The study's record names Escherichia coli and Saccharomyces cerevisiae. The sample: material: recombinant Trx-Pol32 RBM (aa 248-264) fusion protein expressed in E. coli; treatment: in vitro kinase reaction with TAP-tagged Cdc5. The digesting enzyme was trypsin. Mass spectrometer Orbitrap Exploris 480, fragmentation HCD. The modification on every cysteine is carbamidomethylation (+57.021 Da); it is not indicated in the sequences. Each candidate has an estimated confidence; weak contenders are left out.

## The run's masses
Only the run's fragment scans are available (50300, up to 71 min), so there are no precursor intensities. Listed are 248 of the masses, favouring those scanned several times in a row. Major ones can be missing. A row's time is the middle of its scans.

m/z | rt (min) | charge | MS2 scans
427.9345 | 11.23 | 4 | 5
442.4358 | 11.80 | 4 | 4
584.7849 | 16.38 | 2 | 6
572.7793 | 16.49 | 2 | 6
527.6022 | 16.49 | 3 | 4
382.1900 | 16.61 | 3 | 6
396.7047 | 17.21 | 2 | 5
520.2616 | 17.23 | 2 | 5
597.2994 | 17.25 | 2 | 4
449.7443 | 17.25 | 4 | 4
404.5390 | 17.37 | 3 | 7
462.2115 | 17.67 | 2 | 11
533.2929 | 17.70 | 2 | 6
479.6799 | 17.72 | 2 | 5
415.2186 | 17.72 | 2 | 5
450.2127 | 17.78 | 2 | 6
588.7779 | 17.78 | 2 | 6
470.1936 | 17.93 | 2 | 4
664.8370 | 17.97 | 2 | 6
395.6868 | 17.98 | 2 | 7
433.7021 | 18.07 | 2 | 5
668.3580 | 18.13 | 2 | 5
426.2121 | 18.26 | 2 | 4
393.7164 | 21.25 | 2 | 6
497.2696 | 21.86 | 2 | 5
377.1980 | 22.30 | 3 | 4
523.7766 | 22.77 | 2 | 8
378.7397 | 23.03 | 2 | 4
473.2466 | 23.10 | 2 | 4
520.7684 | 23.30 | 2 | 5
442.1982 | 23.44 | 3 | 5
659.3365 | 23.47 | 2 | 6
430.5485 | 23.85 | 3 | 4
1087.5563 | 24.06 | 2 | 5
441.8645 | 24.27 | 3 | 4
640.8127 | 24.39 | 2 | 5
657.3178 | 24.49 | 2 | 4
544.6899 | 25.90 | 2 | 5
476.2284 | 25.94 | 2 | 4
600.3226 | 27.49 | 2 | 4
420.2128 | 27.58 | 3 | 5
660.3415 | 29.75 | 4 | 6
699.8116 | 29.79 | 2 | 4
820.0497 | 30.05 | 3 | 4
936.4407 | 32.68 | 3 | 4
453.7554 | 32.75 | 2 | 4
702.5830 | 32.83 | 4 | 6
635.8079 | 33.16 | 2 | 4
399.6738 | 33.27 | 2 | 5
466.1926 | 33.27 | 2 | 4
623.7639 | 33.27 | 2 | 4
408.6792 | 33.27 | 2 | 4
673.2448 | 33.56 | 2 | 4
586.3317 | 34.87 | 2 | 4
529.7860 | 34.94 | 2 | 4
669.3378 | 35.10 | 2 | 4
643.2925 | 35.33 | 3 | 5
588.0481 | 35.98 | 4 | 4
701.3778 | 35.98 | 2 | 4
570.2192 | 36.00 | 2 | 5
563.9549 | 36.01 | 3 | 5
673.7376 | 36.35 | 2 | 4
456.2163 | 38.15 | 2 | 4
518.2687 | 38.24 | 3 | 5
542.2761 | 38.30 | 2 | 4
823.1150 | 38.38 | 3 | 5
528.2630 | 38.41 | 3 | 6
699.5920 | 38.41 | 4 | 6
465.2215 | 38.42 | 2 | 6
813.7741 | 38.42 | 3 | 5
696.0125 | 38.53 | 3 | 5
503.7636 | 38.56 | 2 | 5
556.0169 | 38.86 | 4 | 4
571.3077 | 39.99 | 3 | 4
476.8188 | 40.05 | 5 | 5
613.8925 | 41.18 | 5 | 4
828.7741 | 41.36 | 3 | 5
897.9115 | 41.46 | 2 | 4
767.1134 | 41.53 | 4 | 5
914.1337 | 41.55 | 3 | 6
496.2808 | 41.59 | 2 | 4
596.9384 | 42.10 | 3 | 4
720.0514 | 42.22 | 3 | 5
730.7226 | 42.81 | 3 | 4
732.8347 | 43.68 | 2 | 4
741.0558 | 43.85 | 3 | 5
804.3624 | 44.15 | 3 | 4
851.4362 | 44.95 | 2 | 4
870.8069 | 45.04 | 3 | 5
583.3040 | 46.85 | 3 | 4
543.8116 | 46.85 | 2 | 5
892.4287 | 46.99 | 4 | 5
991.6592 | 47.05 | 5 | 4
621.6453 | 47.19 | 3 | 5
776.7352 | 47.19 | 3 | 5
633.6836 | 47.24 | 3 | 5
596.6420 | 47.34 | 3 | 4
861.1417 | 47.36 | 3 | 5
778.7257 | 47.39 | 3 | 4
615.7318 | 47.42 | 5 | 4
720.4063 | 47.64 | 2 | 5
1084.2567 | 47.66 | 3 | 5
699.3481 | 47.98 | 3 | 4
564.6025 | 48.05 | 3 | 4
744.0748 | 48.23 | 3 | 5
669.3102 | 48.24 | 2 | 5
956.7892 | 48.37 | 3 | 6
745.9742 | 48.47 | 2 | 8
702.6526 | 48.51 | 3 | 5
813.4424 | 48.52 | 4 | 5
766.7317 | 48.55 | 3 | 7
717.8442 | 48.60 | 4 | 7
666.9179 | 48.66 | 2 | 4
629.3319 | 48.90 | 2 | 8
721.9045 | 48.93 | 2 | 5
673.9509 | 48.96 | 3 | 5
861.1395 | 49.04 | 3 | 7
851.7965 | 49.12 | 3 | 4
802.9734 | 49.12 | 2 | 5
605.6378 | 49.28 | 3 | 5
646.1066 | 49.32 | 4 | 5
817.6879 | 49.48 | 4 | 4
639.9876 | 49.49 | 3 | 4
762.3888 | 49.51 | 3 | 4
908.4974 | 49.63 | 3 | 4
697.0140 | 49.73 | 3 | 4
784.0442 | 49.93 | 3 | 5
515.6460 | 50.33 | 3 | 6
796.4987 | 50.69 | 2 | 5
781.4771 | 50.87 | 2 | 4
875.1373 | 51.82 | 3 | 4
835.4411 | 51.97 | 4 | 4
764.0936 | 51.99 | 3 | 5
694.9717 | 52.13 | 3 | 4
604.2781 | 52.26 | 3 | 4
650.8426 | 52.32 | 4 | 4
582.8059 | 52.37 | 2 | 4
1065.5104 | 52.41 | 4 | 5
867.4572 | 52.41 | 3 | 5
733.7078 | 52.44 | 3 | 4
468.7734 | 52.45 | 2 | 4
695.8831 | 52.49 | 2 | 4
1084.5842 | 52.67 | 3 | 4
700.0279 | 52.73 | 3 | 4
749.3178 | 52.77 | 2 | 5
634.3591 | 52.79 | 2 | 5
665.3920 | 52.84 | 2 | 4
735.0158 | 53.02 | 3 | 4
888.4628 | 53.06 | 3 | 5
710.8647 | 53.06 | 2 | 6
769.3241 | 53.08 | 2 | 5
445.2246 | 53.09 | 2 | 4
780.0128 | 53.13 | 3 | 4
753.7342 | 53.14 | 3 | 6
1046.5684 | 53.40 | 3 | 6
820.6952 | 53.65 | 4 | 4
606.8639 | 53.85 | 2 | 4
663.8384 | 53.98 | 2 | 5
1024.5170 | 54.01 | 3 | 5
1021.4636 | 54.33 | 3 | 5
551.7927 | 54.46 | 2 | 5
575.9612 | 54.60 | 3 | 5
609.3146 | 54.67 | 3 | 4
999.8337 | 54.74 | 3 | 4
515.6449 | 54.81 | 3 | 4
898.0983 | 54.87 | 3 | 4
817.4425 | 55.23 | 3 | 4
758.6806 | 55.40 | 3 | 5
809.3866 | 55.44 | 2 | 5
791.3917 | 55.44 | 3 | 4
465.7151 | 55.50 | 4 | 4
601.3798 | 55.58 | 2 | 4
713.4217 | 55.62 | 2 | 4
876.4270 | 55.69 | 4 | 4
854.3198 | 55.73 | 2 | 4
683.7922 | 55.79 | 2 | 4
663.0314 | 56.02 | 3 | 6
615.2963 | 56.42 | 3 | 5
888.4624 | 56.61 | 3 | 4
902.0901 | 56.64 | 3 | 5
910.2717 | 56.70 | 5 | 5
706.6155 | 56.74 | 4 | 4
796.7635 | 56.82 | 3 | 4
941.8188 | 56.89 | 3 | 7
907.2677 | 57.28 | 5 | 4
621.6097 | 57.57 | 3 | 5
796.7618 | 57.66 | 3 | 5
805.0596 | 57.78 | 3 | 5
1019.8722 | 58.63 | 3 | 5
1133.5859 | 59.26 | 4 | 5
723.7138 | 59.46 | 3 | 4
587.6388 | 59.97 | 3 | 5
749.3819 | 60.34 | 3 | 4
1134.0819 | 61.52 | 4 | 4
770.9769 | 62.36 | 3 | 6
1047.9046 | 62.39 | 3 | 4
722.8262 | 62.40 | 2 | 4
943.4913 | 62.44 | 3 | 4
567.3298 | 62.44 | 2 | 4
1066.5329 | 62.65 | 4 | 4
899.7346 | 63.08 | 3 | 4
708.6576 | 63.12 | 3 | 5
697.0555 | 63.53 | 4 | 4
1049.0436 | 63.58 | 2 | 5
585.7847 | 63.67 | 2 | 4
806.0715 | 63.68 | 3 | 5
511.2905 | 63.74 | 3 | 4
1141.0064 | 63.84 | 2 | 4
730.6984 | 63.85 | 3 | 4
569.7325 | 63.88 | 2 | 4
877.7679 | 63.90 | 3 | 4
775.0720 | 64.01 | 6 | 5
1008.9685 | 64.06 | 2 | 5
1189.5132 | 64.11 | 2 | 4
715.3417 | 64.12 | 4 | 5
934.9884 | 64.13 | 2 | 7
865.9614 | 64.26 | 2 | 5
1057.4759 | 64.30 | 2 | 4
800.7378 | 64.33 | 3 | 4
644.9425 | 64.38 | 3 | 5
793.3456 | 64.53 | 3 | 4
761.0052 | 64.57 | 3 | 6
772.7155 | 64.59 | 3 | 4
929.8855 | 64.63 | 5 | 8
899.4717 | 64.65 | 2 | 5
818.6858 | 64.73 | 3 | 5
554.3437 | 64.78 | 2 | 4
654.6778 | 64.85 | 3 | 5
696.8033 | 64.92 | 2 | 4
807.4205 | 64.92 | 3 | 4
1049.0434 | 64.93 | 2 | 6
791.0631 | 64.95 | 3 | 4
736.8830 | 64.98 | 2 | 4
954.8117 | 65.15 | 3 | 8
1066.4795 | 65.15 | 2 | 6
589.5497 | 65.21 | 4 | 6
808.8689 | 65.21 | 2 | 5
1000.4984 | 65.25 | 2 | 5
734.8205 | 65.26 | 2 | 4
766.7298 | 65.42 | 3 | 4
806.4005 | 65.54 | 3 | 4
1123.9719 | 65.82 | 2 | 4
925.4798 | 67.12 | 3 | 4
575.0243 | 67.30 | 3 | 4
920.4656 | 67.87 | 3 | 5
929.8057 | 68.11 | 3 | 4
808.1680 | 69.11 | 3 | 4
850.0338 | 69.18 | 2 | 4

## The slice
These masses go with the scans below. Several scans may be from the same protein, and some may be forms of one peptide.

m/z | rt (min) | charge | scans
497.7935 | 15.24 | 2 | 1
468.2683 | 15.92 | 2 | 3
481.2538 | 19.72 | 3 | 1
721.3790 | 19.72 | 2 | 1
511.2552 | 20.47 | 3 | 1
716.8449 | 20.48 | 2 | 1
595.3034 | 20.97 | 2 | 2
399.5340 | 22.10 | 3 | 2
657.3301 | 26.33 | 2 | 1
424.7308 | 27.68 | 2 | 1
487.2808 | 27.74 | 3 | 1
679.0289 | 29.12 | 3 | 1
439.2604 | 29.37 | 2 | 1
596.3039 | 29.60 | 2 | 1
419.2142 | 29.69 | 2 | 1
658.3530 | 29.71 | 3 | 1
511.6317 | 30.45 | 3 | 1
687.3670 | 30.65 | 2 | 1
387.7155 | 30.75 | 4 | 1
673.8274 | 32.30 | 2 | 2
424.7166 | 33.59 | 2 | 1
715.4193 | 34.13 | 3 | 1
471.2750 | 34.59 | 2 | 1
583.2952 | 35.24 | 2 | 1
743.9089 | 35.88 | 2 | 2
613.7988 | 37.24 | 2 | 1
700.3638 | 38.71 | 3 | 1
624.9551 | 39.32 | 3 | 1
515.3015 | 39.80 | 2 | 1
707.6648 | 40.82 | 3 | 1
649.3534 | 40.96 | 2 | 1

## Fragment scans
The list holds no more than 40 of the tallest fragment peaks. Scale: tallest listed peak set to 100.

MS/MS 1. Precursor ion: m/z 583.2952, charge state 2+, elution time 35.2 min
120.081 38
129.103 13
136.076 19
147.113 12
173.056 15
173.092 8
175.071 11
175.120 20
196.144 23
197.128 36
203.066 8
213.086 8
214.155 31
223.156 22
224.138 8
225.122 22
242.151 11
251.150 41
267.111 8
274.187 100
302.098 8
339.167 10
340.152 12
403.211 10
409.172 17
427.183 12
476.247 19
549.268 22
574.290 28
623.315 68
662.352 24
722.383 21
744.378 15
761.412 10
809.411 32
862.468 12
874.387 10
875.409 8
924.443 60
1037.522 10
Rank 1: QLDSVFSDVR
Probability correct: 0.99
From: Hydroxymethylpyrimidine/phosphomethylpyrimidine kinase (thiD, P76422)
Peak identities:
* 175.120 = y_1
* 274.187 = y_2
* 476.247 = y_4
* 623.315 = y_5
* 722.383 = y_6
* 809.411 = y_7
* 924.443 = y_8
* 1037.522 = y_9
* 242.151 = b_2
* 224.138 = b_2-H2O
* 225.122 = b_2-NH3
* 339.167 = b_3-H2O
* 340.152 = b_3-NH3
* 427.183 = b_4-NH3
* 874.387 = b_8-H2O
* 214.155 = a_2
* 574.290 = prec-H2O^2
* 175.071 = internal DS-CO
* 203.066 = internal DS
* 120.081 = immonium F

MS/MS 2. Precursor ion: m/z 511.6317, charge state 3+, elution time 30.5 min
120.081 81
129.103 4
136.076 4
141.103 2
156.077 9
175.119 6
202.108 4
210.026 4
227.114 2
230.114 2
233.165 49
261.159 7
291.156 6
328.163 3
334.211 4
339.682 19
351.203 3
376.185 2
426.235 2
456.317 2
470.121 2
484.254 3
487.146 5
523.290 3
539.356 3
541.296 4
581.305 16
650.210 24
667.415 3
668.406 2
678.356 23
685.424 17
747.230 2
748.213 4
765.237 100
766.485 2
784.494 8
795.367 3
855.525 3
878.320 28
Rank 1: KTLLTQVAPPGVTAH
Probability correct: 0.99
From: PTS system mannose-specific EIIAB component (manX, P69799)
Peak identities:
* 156.077 = y_1
* 227.114 = y_2
* 328.163 = y_3
* 484.254 = y_5
* 581.305 = y_6
* 291.156 = y_6^2
* 678.356 = y_7
* 339.682 = y_7^2
* 456.317 = b_4
* 685.424 = b_6
* 784.494 = b_7
* 855.525 = b_8
* 539.356 = b_5-H2O
* 667.415 = b_6-H2O
* 334.211 = b_6-H2O^2
* 766.485 = b_7-H2O
* 351.203 = internal PPGV
* 426.235 = internal PGVTA
* 523.290 = internal PPGVTA

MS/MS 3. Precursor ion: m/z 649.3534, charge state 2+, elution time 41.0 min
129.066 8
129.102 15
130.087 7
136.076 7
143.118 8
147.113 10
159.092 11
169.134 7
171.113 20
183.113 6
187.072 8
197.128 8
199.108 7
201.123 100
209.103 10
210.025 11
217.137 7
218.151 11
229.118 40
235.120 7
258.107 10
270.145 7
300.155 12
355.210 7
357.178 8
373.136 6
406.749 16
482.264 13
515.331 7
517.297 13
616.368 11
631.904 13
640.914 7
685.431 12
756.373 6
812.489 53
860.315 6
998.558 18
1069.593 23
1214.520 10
Rank 1: DIAGEPVVADLAK
Probability correct: 0.99
From: DNA translocase FtsK (ftsK, Q8X5H9)
Peak identities:
* 147.113 = y_1
* 218.151 = y_2
* 517.297 = y_5
* 616.368 = y_6
* 812.489 = y_8
* 406.749 = y_8^2
* 998.558 = y_10
* 1069.593 = y_11
* 229.118 = b_2
* 300.155 = b_3
* 357.178 = b_4
* 129.102 = y_1-H2O
* 130.087 = y_1-NH3
* 201.123 = a_2
* 129.066 = internal AG
* 143.118 = internal VA-CO
* 169.134 = internal PV-CO
* 171.113 = internal VA
* 187.072 = internal GE
* 197.128 = internal PV
* 258.107 = internal AGE
* 482.264 = internal PVVAD

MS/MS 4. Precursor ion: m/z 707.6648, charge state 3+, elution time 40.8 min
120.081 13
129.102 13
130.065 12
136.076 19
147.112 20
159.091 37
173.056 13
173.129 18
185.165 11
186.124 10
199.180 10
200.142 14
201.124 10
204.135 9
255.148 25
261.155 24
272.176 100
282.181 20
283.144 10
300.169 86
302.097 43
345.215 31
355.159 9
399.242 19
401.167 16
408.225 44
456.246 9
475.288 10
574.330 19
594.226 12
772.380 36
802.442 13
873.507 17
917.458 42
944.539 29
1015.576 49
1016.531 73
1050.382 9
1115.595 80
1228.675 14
Rank 1: no peptide assigned
Part of the spectrum fits: WLVVDEVTQPTK (2+, m/z 707.88): y_1 147.112, b_2 300.169, y_3 345.215, b_3 399.242, y_8 917.458, y_9 1016.531, y_10 1115.595, y_11 1228.675

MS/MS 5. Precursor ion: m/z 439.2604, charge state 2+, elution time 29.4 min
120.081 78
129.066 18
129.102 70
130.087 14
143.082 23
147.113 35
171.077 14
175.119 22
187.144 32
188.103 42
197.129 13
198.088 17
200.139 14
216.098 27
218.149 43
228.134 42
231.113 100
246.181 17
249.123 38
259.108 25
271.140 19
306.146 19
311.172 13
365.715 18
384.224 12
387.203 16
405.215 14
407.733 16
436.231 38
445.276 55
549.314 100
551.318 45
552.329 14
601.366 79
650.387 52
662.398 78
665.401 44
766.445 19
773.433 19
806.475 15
Rank 1: AGVVSAFVK
Probability correct: 0.99
From: Inner membrane protein YagU (yagU, P0AAA2)
Peak identities:
* 147.113 = y_1
* 246.181 = y_2
* 551.318 = y_5
* 650.387 = y_6
* 806.475 = y_8
* 129.066 = b_2
* 228.134 = b_3
* 129.102 = y_1-H2O
* 130.087 = y_1-NH3
* 200.139 = a_3
* 306.146 = internal SAF
* 405.215 = internal VSAF
* 120.081 = immonium F

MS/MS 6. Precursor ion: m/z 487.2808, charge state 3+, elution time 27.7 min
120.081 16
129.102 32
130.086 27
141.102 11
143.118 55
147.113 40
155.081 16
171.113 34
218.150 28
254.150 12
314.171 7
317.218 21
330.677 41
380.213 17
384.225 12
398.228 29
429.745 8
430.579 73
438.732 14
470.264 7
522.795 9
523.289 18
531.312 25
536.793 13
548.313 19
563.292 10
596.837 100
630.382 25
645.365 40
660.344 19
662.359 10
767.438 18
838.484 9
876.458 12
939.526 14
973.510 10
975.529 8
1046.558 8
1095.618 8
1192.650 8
Rank 1: VAPPGVTAHVVDVAK
Probability correct: 0.99
From: PTS system mannose-specific EIIAB component (manX, P69799)
Peak identities:
* 147.113 = y_1
* 218.150 = y_2
* 317.218 = y_3
* 531.312 = y_5
* 630.382 = y_6
* 767.438 = y_7
* 384.225 = y_7^2
* 838.484 = y_8
* 939.526 = y_9
* 470.264 = y_9^2
* 1095.618 = y_11
* 548.313 = y_11^2
* 596.837 = y_12^2
* 398.228 = y_12^3
* 645.365 = y_13^2
* 430.579 = y_13^3
* 171.113 = b_2
* 129.102 = y_1-H2O
* 130.086 = y_1-NH3
* 143.118 = a_2
* 155.081 = internal PG
* 254.150 = internal PGV
* 314.171 = internal VVD
* 523.289 = internal PPGVTA
* 563.292 = internal PGVTAH

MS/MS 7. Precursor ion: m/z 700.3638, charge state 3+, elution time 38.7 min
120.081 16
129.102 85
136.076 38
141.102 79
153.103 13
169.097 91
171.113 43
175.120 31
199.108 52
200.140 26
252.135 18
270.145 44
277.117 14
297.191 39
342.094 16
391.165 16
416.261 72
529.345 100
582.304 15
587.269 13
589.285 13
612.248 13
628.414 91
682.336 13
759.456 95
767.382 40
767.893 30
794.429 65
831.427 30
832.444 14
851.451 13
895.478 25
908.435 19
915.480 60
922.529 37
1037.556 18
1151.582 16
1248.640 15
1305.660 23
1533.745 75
Rank 1: APTPAKPMGPNDYMVIGLAR
Probability correct: 0.99
From: PTS system mannose-specific EIIAB component (manX, P69799)
Peak identities:
* 175.120 = y_1
* 416.261 = y_4
* 529.345 = y_5
* 628.414 = y_6
* 759.456 = y_7
* 922.529 = y_8
* 1037.556 = y_9
* 1151.582 = y_10
* 1248.640 = y_11
* 1305.660 = y_12
* 1533.745 = y_14
* 767.382 = y_14^2
* 831.427 = y_15^2
* 915.480 = y_17^2
* 169.097 = b_2
* 270.145 = b_3
* 794.429 = b_8
* 851.451 = b_9
* 589.285 = b_12^2
* 252.135 = b_3-H2O
* 141.102 = a_2
* 171.113 = internal IG
* 199.108 = internal PT
* 200.140 = internal AK
* 297.191 = internal PAK
* 582.304 = internal PAKPMG
* 612.248 = internal PMGPND
* 136.076 = immonium Y

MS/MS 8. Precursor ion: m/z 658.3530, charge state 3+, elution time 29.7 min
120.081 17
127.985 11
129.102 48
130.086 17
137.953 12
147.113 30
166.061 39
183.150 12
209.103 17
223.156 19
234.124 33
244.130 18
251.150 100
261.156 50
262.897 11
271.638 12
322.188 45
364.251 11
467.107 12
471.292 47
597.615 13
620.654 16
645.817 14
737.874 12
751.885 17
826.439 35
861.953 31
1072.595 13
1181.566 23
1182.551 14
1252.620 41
Rank 1: LHAPNDEIRDEIVPINK
Probability correct: 0.90
From: Dual-specificity RNA methyltransferase RlmN (rlmN, Q8XAA4)
Peak identities:
* 147.113 = y_1
* 261.156 = y_2
* 471.292 = y_4
* 826.439 = y_14^2
* 861.953 = y_15^2
* 251.150 = b_2
* 322.188 = b_3
* 751.885 = b_13^2
* 129.102 = y_1-H2O
* 130.086 = y_1-NH3
* 244.130 = y_2-NH3
* 223.156 = a_2
* 209.103 = internal HA

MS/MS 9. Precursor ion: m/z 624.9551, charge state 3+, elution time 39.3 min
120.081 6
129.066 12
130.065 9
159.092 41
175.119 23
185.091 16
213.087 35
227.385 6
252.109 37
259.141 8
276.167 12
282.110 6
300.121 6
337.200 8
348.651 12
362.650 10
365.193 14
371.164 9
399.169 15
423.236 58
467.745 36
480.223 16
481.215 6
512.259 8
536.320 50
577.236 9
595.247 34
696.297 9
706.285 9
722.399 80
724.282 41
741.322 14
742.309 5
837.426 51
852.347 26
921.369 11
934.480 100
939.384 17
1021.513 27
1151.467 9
Rank 1: GGHLDDEQSPDWLFTR
Probability correct: 0.99
From: Hydroxymethylpyrimidine/phosphomethylpyrimidine kinase (thiD, P76422)
Peak identities:
* 175.119 = y_1
* 276.167 = y_2
* 423.236 = y_3
* 536.320 = y_4
* 722.399 = y_5
* 837.426 = y_6
* 934.480 = y_7
* 467.745 = y_7^2
* 1021.513 = y_8
* 252.109 = b_3
* 365.193 = b_4
* 480.223 = b_5
* 595.247 = b_6
* 362.650 = b_7^2
* 852.347 = b_8
* 939.384 = b_9
* 1151.467 = b_11
* 259.141 = y_2-NH3
* 577.236 = b_6-H2O
* 706.285 = b_7-H2O
* 921.369 = b_9-H2O
* 337.200 = a_4
* 185.091 = internal SP
* 213.087 = internal PD
* 282.110 = internal SPD-H2O
* 300.121 = internal SPD
* 399.169 = internal PDW
* 120.081 = immonium F
* 159.092 = immonium W

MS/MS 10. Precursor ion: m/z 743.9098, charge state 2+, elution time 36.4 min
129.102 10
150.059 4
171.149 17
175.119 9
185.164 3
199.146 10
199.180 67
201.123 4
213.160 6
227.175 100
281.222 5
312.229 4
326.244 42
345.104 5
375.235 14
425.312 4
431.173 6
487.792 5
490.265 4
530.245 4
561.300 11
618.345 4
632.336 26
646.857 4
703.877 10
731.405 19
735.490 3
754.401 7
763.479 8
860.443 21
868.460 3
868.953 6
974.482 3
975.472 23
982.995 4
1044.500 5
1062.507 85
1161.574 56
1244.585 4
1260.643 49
Rank 1: IIVVSDEVAADTVR
Probability correct: 0.99
From: PTS system mannose-specific EIIAB component (manX, P69799)
Peak identities:
* 175.119 = y_1
* 375.235 = y_3
* 490.265 = y_4
* 561.300 = y_5
* 632.336 = y_6
* 731.405 = y_7
* 860.443 = y_8
* 975.472 = y_9
* 1062.507 = y_10
* 1161.574 = y_11
* 1260.643 = y_12
* 227.175 = b_2
* 326.244 = b_3
* 425.312 = b_4
* 1044.500 = y_10-H2O
* 199.180 = a_2
* 171.149 = internal VV-CO
* 185.164 = internal IV-CO
* 199.146 = internal VV
* 201.123 = internal TV
* 213.160 = internal IV
* 312.229 = internal IVV

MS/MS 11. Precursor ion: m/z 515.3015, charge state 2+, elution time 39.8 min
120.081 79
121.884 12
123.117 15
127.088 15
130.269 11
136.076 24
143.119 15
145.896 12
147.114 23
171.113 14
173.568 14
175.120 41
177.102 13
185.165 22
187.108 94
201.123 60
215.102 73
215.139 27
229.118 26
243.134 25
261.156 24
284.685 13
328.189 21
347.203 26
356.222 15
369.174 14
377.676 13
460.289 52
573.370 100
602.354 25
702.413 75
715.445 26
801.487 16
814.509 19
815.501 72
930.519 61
Rank 1: VDIELLATR
Probability correct: 0.99
From: Fe(2+) transporter FeoB (feoB, Q8XED4)
Peak identities:
* 175.120 = y_1
* 347.203 = y_3
* 460.289 = y_4
* 573.370 = y_5
* 702.413 = y_6
* 815.501 = y_7
* 930.519 = y_8
* 215.102 = b_2
* 328.189 = b_3
* 187.108 = a_2
* 201.123 = internal DI-CO
* 215.139 = internal IE-CO
* 229.118 = internal DI
* 243.134 = internal IE

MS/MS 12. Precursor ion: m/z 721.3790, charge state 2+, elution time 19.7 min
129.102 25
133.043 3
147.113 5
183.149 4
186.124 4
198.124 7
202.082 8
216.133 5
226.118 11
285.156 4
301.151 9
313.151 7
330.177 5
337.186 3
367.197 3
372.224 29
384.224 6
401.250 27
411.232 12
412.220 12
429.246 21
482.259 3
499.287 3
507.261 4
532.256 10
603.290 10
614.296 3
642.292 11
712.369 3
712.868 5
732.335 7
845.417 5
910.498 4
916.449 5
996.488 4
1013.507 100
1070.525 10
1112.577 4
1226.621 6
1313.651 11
Rank 1: KSNVPALEACPQK
Probability correct: 0.99
From: Small ribosomal subunit protein uS12 (rpsL, P0A7S5)
Peak identities:
* 147.113 = y_1
* 372.224 = y_3
* 532.256 = y_4
* 603.290 = y_5
* 732.335 = y_6
* 845.417 = y_7
* 916.449 = y_8
* 1013.507 = y_9
* 507.261 = y_9^2
* 1112.577 = y_10
* 1226.621 = y_11
* 1313.651 = y_12
* 216.133 = b_2
* 330.177 = b_3
* 429.246 = b_4
* 910.498 = b_9
* 1070.525 = b_10
* 129.102 = y_1-H2O
* 996.488 = y_9-NH3
* 198.124 = b_2-H2O
* 313.151 = b_3-NH3
* 411.232 = b_4-H2O
* 412.220 = b_4-NH3
* 401.250 = a_4
* 712.369 = prec-H2O^2
* 712.868 = prec-NH3^2
* 202.082 = internal SN
* 226.118 = internal PQ
* 301.151 = internal SNV
* 482.259 = internal PALEA
* 642.292 = internal PALEAC
* 133.043 = immonium C(cam)

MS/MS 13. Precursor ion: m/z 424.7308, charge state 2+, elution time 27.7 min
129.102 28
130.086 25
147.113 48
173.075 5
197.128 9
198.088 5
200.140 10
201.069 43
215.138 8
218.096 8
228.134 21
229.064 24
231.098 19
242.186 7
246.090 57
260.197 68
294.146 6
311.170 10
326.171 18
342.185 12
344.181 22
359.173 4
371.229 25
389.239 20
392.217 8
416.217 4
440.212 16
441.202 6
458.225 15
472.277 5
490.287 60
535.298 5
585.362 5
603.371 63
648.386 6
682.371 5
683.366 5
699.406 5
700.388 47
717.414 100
Rank 1: MNLTELK
Probability correct: 0.98
From: Transcription termination factor Rho (rho, P0AG32)
Peak identities:
* 147.113 = y_1
* 260.197 = y_2
* 389.239 = y_3
* 490.287 = y_4
* 603.371 = y_5
* 717.414 = y_6
* 246.090 = b_2
* 359.173 = b_3
* 129.102 = y_1-H2O
* 130.086 = y_1-NH3
* 242.186 = y_2-H2O
* 371.229 = y_3-H2O
* 472.277 = y_4-H2O
* 585.362 = y_5-H2O
* 699.406 = y_6-H2O
* 700.388 = y_6-NH3
* 229.064 = b_2-NH3
* 218.096 = a_2
* 416.217 = prec-NH3^2
* 197.128 = internal LT-H2O
* 200.140 = internal NL-CO
* 215.138 = internal LT
* 228.134 = internal NL
* 231.098 = internal TE
* 326.171 = internal LTE-H2O
* 344.181 = internal LTE
* 458.225 = internal NLTE

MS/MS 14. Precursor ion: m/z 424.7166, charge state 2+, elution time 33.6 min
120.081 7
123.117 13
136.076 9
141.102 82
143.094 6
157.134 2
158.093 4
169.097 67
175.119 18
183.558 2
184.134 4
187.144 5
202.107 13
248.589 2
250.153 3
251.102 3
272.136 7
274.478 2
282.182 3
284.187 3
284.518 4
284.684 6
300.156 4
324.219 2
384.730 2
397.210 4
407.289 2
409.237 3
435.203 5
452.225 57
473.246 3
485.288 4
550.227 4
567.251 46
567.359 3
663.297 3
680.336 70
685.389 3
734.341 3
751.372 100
Rank 1: PAIDYNR
Probability correct: 0.99
From: Transcription termination factor Rho (rho, P0AG32)
Peak identities:
* 175.119 = y_1
* 452.225 = y_3
* 567.251 = y_4
* 680.336 = y_5
* 751.372 = y_6
* 169.097 = b_2
* 282.182 = b_3
* 397.210 = b_4
* 158.093 = y_1-NH3
* 272.136 = y_2-NH3
* 435.203 = y_3-NH3
* 550.227 = y_4-NH3
* 734.341 = y_6-NH3
* 141.102 = a_2
* 300.156 = internal AID
* 136.076 = immonium Y

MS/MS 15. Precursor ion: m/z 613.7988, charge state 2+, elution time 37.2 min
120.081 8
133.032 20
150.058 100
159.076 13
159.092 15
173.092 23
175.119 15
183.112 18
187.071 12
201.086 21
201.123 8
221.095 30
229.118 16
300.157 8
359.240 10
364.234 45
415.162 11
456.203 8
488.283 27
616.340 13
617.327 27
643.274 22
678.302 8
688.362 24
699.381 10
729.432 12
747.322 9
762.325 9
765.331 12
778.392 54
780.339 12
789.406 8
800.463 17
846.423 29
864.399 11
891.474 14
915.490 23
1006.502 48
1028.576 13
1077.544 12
Rank 1: IIHPMGEIDAM
Probability correct: 0.99
From: Transcription termination factor Rho (rho, P0AG32)
Peak identities:
* 150.058 = y_1
* 221.095 = y_2
* 364.234 = b_3
* 778.392 = b_7
* 891.474 = b_8
* 1006.502 = b_9
* 1077.544 = b_10
* 300.157 = internal GEI
* 415.162 = internal PMGE
* 643.274 = internal PMGEID

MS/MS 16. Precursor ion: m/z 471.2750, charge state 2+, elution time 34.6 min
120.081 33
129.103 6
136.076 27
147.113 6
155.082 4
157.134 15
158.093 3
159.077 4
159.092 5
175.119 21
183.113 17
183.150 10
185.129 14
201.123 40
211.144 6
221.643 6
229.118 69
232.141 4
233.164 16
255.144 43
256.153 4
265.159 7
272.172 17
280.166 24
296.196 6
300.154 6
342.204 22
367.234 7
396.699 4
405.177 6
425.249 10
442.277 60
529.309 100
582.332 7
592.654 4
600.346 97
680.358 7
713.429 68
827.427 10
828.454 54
Rank 1: LDLASPIGR
Probability correct: 0.99
From: Transcription termination factor Rho (rho, P0AG32)
Peak identities:
* 175.119 = y_1
* 232.141 = y_2
* 442.277 = y_4
* 221.643 = y_4^2
* 529.309 = y_5
* 265.159 = y_5^2
* 600.346 = y_6
* 713.429 = y_7
* 828.454 = y_8
* 229.118 = b_2
* 342.204 = b_3
* 158.093 = y_1-NH3
* 425.249 = y_4-NH3
* 256.153 = y_5-H2O^2
* 582.332 = y_6-H2O
* 201.123 = a_2
* 157.134 = internal LA-CO
* 159.077 = internal AS
* 183.150 = internal PI-CO
* 185.129 = internal LA
* 211.144 = internal PI
* 300.154 = internal DLA

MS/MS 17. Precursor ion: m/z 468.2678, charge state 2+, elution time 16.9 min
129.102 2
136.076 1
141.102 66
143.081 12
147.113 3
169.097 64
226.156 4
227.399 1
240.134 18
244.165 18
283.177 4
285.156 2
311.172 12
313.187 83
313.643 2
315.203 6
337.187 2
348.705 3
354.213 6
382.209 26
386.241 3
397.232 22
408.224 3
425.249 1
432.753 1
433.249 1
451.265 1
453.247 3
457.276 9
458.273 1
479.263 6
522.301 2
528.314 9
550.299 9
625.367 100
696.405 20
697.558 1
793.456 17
Rank 1: AAPAPAAAAPK
Probability correct: 0.99
From: PTS system mannose-specific EIIAB component (manX, P69799)
Peak identities:
* 147.113 = y_1
* 244.165 = y_2
* 315.203 = y_3
* 386.241 = y_4
* 457.276 = y_5
* 528.314 = y_6
* 625.367 = y_7
* 313.187 = y_7^2
* 696.405 = y_8
* 348.705 = y_8^2
* 793.456 = y_9
* 397.232 = y_9^2
* 432.753 = y_10^2
* 143.081 = b_2
* 240.134 = b_3
* 311.172 = b_4
* 408.224 = b_5
* 479.263 = b_6
* 550.299 = b_7
* 129.102 = y_1-H2O
* 226.156 = y_2-H2O
* 283.177 = a_4
* 451.265 = a_6
* 522.301 = a_7
* 141.102 = internal AP-CO
* 169.097 = internal AP
* 285.156 = internal AAAA
* 337.187 = internal APAP
* 382.209 = internal PAAAA

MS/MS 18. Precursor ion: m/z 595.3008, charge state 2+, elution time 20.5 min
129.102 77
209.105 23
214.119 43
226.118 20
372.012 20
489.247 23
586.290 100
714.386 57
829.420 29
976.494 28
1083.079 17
Rank 1: VNFDKPENAR
Probability correct: 0.99
From: Transcription termination factor Rho (rho, P0AG32)
Peak identities:
* 489.247 = y_4
* 586.290 = y_5
* 714.386 = y_6
* 829.420 = y_7
* 976.494 = y_8
* 214.119 = b_2

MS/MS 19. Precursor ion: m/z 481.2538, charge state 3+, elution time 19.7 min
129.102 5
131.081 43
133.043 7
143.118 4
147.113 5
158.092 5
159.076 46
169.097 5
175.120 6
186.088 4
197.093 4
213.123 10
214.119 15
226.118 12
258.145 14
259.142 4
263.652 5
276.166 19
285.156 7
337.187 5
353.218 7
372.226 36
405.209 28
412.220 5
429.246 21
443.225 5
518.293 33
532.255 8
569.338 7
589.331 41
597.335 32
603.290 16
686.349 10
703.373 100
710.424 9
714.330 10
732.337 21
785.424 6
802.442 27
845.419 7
The same neutral mass as scan 12, at another charge and at about the same time. Recurring here: scan 12's b_4, y_1, y_3, y_4, y_5, y_6 and y_7.
Rank 1: KSNVPALEACPQK
Probability correct: 0.99
From: Small ribosomal subunit protein uS12 (rpsL, P0A7S5)
Peak identities:
* 147.113 = y_1
* 372.226 = y_3
* 532.255 = y_4
* 603.290 = y_5
* 732.337 = y_6
* 845.419 = y_7
* 429.246 = b_4
* 263.652 = b_5^2
* 597.335 = b_6
* 710.424 = b_7
* 129.102 = y_1-H2O
* 258.145 = y_2-NH3
* 714.330 = y_6-H2O
* 412.220 = b_4-NH3
* 569.338 = a_6
* 133.043 = immonium C(cam)

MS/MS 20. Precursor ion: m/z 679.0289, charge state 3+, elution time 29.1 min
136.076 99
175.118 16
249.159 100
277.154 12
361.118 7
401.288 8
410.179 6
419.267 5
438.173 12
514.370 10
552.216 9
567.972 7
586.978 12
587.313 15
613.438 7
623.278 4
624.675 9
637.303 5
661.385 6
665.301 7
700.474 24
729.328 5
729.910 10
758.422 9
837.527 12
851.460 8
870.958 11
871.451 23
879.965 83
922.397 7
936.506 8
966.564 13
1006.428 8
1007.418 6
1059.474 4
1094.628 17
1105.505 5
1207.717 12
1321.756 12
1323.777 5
Rank 1: YIGGEGHNLQEHSVILIR
Probability correct: 0.99
From: Small ribosomal subunit protein uS12 (rpsL, P0A7S5)
Peak identities:
* 175.118 = y_1
* 401.288 = y_3
* 514.370 = y_4
* 613.438 = y_5
* 700.474 = y_6
* 837.527 = y_7
* 419.267 = y_7^2
* 966.564 = y_8
* 1094.628 = y_9
* 1207.717 = y_10
* 1321.756 = y_11
* 661.385 = y_11^2
* 729.910 = y_12^2
* 758.422 = y_13^2
* 851.460 = y_15^2
* 567.972 = y_15^3
* 879.965 = y_16^2
* 586.978 = y_16^3
* 936.506 = y_17^2
* 624.675 = y_17^3
* 277.154 = b_2
* 870.958 = y_16-H2O^2
* 871.451 = y_16-NH3^2
* 249.159 = a_2
* 438.173 = internal EGHN
* 136.076 = immonium Y
* 587.313 = y_16^3 M+1

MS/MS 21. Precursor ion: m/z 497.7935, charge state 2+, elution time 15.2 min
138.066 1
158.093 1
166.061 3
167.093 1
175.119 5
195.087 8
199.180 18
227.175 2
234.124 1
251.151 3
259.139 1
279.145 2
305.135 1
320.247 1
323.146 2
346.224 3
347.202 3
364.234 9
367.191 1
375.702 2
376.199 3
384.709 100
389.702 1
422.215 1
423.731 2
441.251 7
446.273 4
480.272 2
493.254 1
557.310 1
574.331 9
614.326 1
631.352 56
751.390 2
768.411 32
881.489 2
Rank 1: LIHGQVATR
Probability correct: 0.99
From: PTS system mannose-specific EIIAB component (manX, P69799)
Peak identities:
* 175.119 = y_1
* 347.202 = y_3
* 446.273 = y_4
* 574.331 = y_5
* 631.352 = y_6
* 768.411 = y_7
* 384.709 = y_7^2
* 881.489 = y_8
* 441.251 = y_8^2
* 227.175 = b_2
* 364.234 = b_3
* 158.093 = y_1-NH3
* 259.139 = y_2-NH3
* 557.310 = y_5-NH3
* 614.326 = y_6-NH3
* 751.390 = y_7-NH3
* 375.702 = y_7-H2O^2
* 376.199 = y_7-NH3^2
* 346.224 = b_3-H2O
* 199.180 = a_2
* 167.093 = internal HG-CO
* 195.087 = internal HG
* 251.151 = internal IH
* 323.146 = internal HGQ
* 422.215 = internal HGQV

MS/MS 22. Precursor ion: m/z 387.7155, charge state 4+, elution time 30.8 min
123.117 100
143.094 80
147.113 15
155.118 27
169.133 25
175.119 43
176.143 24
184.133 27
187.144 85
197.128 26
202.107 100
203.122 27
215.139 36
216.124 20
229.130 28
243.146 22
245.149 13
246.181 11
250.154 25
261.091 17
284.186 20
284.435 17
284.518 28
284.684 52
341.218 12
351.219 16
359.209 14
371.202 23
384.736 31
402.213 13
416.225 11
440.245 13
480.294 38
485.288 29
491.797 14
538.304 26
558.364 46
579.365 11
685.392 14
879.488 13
Rank 1: VMELPVYHVPHVK
Probability correct: 0.90
From: Fe(2+) transporter FeoB (feoB, Q8XED4)
Peak identities:
* 147.113 = y_1
* 246.181 = y_2
* 480.294 = y_4
* 579.365 = y_5
* 879.488 = y_7
* 440.245 = y_7^2
* 538.304 = y_9^2
* 359.209 = y_9^3
* 203.122 = a_2

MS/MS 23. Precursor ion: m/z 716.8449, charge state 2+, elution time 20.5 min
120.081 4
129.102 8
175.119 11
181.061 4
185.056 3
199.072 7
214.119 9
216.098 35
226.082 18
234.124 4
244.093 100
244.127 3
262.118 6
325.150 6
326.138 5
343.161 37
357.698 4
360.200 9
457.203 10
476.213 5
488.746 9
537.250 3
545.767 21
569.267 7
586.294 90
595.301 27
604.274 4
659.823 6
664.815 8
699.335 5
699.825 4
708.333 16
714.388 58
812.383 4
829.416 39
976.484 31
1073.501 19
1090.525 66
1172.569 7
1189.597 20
Relative to scan 18, this peptide measures about 243.09 Da heavier. Recurring here: scan 18's y_5, y_6, y_7 and y_8. Moved by the same mass: that scan's b_2 to 457.203 (b_4 here).
Rank 1: NEVNFDKPENAR
Probability correct: 0.99
From: Transcription termination factor Rho (rho, P0AG32)
Peak identities:
* 175.119 = y_1
* 360.200 = y_3
* 586.294 = y_5
* 714.388 = y_6
* 357.698 = y_6^2
* 829.416 = y_7
* 976.484 = y_8
* 488.746 = y_8^2
* 1090.525 = y_9
* 545.767 = y_9^2
* 1189.597 = y_10
* 595.301 = y_10^2
* 659.823 = y_11^2
* 244.093 = b_2
* 343.161 = b_3
* 457.203 = b_4
* 604.274 = b_5
* 537.250 = b_9^2
* 569.267 = y_5-NH3
* 812.383 = y_7-NH3
* 1172.569 = y_10-NH3
* 226.082 = b_2-H2O
* 325.150 = b_3-H2O
* 326.138 = b_3-NH3
* 216.098 = a_2
* 708.333 = prec-NH3^2
* 214.119 = internal VN
* 234.124 = internal NF-CO
* 244.127 = internal DK
* 262.118 = internal NF
* 476.213 = internal VNFD
* 120.081 = immonium F

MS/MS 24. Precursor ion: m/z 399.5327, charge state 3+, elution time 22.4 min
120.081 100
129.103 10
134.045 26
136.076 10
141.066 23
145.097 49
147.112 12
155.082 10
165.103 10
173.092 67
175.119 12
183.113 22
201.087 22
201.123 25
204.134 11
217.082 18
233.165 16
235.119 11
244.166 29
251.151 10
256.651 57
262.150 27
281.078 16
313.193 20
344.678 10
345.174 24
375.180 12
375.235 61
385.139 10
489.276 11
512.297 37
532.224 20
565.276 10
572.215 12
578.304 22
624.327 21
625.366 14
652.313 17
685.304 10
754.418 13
Rank 1: GT[Dehydrated]GNMELHLSR
Probability correct: 0.85
From: Transcription termination factor Rho (rho, P0AG32)
Peak identities:
* 175.119 = y_1
* 262.150 = y_2
* 375.235 = y_3
* 512.297 = y_4
* 256.651 = y_4^2
* 313.193 = y_5^2
* 754.418 = y_6
* 141.066 = b_2
* 572.215 = b_6
* 685.304 = b_7

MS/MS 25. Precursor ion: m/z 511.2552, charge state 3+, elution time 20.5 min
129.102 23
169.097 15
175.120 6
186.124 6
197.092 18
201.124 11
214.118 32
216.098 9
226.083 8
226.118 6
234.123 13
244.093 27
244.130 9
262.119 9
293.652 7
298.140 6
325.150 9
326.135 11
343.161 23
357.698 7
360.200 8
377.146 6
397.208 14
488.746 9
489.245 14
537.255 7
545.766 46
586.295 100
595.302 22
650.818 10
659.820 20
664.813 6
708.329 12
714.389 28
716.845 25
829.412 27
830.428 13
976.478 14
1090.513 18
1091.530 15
Relative to scan 23, this peptide measures about 99.07 Da heavier. Shared peaks include that scan's y_6^2, y_7, y_8, y_8^2, y_9, y_9^2, y_10^2 and y_11^2. Moved by the same mass: scan 23's b_2 to 343.161 (b_3 here).
Rank 1: VNEVNFDKPENAR
Probability correct: 0.99
From: Transcription termination factor Rho (rho, P0AG32)
Peak identities:
* 175.120 = y_1
* 360.200 = y_3
* 489.245 = y_4
* 586.295 = y_5
* 293.652 = y_5^2
* 714.389 = y_6
* 357.698 = y_6^2
* 829.412 = y_7
* 976.478 = y_8
* 488.746 = y_8^2
* 1090.513 = y_9
* 545.766 = y_9^2
* 595.302 = y_10^2
* 659.820 = y_11^2
* 716.845 = y_12^2
* 214.118 = b_2
* 343.161 = b_3
* 537.255 = y_9-NH3^2
* 650.818 = y_11-H2O^2
* 708.329 = y_12-NH3^2
* 197.092 = b_2-NH3
* 325.150 = b_3-H2O
* 326.135 = b_3-NH3
* 186.124 = a_2
* 216.098 = internal NE-CO
* 226.083 = internal NE-H2O
* 234.123 = internal NF-CO
* 244.093 = internal NE
* 244.130 = internal DK
* 262.119 = internal NF
* 377.146 = internal NFD

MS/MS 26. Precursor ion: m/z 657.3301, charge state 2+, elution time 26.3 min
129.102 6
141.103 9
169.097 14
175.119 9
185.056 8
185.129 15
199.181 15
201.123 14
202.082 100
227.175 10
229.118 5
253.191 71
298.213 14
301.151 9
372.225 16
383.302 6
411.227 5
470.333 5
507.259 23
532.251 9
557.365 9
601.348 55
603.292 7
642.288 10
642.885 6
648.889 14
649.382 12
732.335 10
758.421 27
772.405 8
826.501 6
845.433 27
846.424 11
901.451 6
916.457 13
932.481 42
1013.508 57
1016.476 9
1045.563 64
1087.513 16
Against scan 19, the neutral mass is about 128.09 Da lighter. Shared peaks include that scan's y_3, y_4, y_5 and y_6. Moved by the same mass: that scan's b_4 to 301.151 (b_3 here).
Rank 1: SNVPALEACPQK
Probability correct: 0.99
From: Small ribosomal subunit protein uS12 (rpsL, P0A7S5)
Peak identities:
* 372.225 = y_3
* 532.251 = y_4
* 603.292 = y_5
* 732.335 = y_6
* 916.457 = y_8
* 1013.508 = y_9
* 507.259 = y_9^2
* 202.082 = b_2
* 301.151 = b_3
* 129.102 = y_1-H2O
* 185.056 = b_2-NH3
* 411.227 = internal PALE
* 642.288 = internal PALEAC

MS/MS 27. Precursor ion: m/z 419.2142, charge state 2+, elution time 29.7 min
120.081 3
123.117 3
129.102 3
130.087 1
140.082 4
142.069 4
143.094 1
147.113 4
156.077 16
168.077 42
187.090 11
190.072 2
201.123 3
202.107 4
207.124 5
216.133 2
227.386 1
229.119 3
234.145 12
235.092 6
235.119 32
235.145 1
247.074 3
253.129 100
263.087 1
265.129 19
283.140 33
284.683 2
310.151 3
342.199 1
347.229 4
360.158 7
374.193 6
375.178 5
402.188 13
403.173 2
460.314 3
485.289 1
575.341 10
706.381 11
Rank 1: MMDLISK
Probability correct: 0.90
From: PTS system mannose-specific EIIAB component (manX, P69799)
Peak identities:
* 147.113 = y_1
* 234.145 = y_2
* 347.229 = y_3
* 460.314 = y_4
* 575.341 = y_5
* 706.381 = y_6
* 263.087 = b_2
* 129.102 = y_1-H2O
* 130.087 = y_1-NH3
* 216.133 = y_2-H2O
* 235.092 = a_2

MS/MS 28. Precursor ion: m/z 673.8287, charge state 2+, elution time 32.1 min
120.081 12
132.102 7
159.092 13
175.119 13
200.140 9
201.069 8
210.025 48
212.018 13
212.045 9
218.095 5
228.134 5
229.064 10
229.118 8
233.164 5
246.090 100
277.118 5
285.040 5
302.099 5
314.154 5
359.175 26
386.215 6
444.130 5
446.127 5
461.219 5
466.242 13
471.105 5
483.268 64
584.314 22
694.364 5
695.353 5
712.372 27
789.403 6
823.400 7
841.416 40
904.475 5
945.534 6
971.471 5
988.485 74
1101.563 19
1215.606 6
Rank 1: MNIFEQTPPNR
Probability correct: 0.99
From: Inner membrane protein YagU (yagU, P0AAA2)
Peak identities:
* 175.119 = y_1
* 386.215 = y_3
* 483.268 = y_4
* 584.314 = y_5
* 712.372 = y_6
* 841.416 = y_7
* 988.485 = y_8
* 1101.563 = y_9
* 1215.606 = y_10
* 246.090 = b_2
* 359.175 = b_3
* 466.242 = y_4-NH3
* 694.364 = y_6-H2O
* 695.353 = y_6-NH3
* 823.400 = y_7-H2O
* 229.064 = b_2-NH3
* 218.095 = a_2
* 200.140 = internal NI-CO
* 228.134 = internal NI
* 277.118 = internal FE
* 120.081 = immonium F

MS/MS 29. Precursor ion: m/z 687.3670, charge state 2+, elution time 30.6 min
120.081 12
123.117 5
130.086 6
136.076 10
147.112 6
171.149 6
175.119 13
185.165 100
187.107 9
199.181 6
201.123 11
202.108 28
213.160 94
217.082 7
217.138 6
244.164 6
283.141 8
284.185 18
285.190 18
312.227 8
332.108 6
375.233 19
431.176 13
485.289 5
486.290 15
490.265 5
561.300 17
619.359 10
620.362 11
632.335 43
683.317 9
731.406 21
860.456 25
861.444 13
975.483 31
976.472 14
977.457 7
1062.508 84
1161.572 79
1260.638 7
Against scan 10, this peptide measures about 113.09 Da lighter. Recurring here: that scan's y_5, y_6, y_7, y_8, y_9, y_10, y_11 and y_12. Moved by the same mass: scan 10's b_3 to 213.160 (b_2 here), b_4 to 312.227 (b_3 here).
Rank 1: IVVSDEVAADTVR
Probability correct: 0.99
From: PTS system mannose-specific EIIAB component (manX, P69799)
Peak identities:
* 175.119 = y_1
* 375.233 = y_3
* 490.265 = y_4
* 561.300 = y_5
* 632.335 = y_6
* 731.406 = y_7
* 860.456 = y_8
* 975.483 = y_9
* 1062.508 = y_10
* 1161.572 = y_11
* 1260.638 = y_12
* 213.160 = b_2
* 312.227 = b_3
* 185.165 = a_2
* 187.107 = internal VS
* 201.123 = internal TV
* 217.082 = internal DT
* 332.108 = internal SDE
* 431.176 = internal VSDE

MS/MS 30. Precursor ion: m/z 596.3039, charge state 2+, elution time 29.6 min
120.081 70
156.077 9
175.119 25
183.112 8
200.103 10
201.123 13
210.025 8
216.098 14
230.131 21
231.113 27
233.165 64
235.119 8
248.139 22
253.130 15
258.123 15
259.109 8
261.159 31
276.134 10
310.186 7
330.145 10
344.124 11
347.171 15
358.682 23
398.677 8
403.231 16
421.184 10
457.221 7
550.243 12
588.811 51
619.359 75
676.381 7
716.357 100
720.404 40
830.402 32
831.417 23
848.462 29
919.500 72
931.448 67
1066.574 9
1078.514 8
Rank 1: LFTNPTDVER
Probability correct: 0.99
From: PTS system mannose-specific EIIAB component (manX, P69799)
Peak identities:
* 175.119 = y_1
* 403.231 = y_3
* 716.357 = y_6
* 358.682 = y_6^2
* 830.402 = y_7
* 931.448 = y_8
* 1078.514 = y_9
* 261.159 = b_2
* 457.221 = y_8-H2O^2
* 233.165 = a_2
* 216.098 = internal TN
* 120.081 = immonium F

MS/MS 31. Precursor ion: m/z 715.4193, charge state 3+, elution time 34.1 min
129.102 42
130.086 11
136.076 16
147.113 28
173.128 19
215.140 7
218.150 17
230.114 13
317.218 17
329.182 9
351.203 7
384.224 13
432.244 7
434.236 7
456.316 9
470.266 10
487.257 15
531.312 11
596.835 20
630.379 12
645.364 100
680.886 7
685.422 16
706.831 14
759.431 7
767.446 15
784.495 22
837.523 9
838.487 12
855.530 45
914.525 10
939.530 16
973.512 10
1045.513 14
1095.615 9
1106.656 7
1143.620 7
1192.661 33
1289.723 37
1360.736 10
Compared with scan 2, this peptide measures about 611.36 Da heavier. The peaks in common include scan 2's b_4, b_6, b_7 and b_8. Shifted by that mass: scan 2's y_1 to 767.446 (y_7 here), y_2 to 838.487 (y_8 here), y_3 to 939.530 (y_9 here), y_5 to 1095.615 (y_11 here), y_6 to 1192.661 (y_12 here).
Rank 1: KTLLTQVAPPGVTAHVVDVAK
Probability correct: 0.99
From: PTS system mannose-specific EIIAB component (manX, P69799)
Peak identities:
* 147.113 = y_1
* 218.150 = y_2
* 317.218 = y_3
* 432.244 = y_4
* 531.312 = y_5
* 630.379 = y_6
* 767.446 = y_7
* 384.224 = y_7^2
* 838.487 = y_8
* 939.530 = y_9
* 470.266 = y_9^2
* 1095.615 = y_11
* 1192.661 = y_12
* 596.835 = y_12^2
* 1289.723 = y_13
* 645.364 = y_13^2
* 680.886 = y_14^2
* 456.316 = b_4
* 685.422 = b_6
* 784.495 = b_7
* 855.530 = b_8
* 1106.656 = b_11
* 914.525 = b_18^2
* 129.102 = y_1-H2O
* 130.086 = y_1-NH3
* 837.523 = b_8-H2O
* 215.140 = internal TL
* 230.114 = internal TQ
* 329.182 = internal TQV
* 351.203 = internal PPGV

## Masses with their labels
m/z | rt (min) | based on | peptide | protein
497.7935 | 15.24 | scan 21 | LIHGQVATR | manX
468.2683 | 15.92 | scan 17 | AAPAPAAAAPK | manX
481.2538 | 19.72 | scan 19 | KSNVPALEACPQK | rpsL
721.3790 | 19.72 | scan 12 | KSNVPALEACPQK | rpsL
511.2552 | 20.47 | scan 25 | VNEVNFDKPENAR | rho
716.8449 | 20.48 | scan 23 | NEVNFDKPENAR | rho
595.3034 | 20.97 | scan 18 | VNFDKPENAR | rho
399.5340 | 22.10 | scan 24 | GT[Dehydrated]GNMELHLSR | rho
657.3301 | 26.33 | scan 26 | SNVPALEACPQK | rpsL
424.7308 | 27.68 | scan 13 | MNLTELK | rho
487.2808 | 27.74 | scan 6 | VAPPGVTAHVVDVAK | manX
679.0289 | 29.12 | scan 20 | YIGGEGHNLQEHSVILIR | rpsL
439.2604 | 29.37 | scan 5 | AGVVSAFVK | yagU
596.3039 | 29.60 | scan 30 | LFTNPTDVER | manX
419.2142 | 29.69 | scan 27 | MMDLISK | manX
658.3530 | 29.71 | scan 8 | LHAPNDEIRDEIVPINK | rlmN
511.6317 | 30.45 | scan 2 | KTLLTQVAPPGVTAH | manX
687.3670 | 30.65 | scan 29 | IVVSDEVAADTVR | manX
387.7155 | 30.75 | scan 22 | VMELPVYHVPHVK | feoB
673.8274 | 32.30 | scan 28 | MNIFEQTPPNR | yagU
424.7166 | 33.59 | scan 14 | PAIDYNR | rho
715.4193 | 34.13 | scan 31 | KTLLTQVAPPGVTAHVVDVAK | manX
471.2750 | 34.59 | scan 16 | LDLASPIGR | rho
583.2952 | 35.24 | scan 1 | QLDSVFSDVR | thiD
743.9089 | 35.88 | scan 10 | IIVVSDEVAADTVR | manX
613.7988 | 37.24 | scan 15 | IIHPMGEIDAM | rho
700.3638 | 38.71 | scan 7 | APTPAKPMGPNDYMVIGLAR | manX
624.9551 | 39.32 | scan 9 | GGHLDDEQSPDWLFTR | thiD
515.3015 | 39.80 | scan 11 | VDIELLATR | feoB
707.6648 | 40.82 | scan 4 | not assigned | -
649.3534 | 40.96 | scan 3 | DIAGEPVVADLAK | ftsK

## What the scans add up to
- Scans 1 and 9: 2 peptides of Hydroxymethylpyrimidine/phosphomethylpyrimidine kinase (thiD, P76422). These scans cover residues 63-72 and 177-192 of its 266 residues.
- Scans 2, 6, 7, 10, 17, 21, 27, 29, 30 and 31: 10 peptides of PTS system mannose-specific EIIAB component (manX, P69799). These scans cover residues 137-147, 149-168, 173-181, 191-225, 243-252 and 314-320 of its 323 residues.
- Scans 5 and 28: 2 peptides of Inner membrane protein YagU (yagU, P0AAA2). These scans cover residues 1-11 and 24-32 of its 204 residues.
- Scans 11 and 22: 2 peptides of Fe(2+) transporter FeoB (feoB, Q8XED4). These scans cover residues 486-498 and 749-757 of its 773 residues.
- Scans 12, 19, 20 and 26: 3 peptides of Small ribosomal subunit protein uS12 (rpsL, P0A7S5). These scans cover residues 18-30 and 66-83 of its 124 residues.
- Scans 13, 14, 15, 16, 18, 23, 24 and 25: 8 peptides of Transcription termination factor Rho (rho, P0AG32). These scans cover residues 1-7, 116-128, 162-170, 337-347, 356-362 and 386-396 of its 419 residues.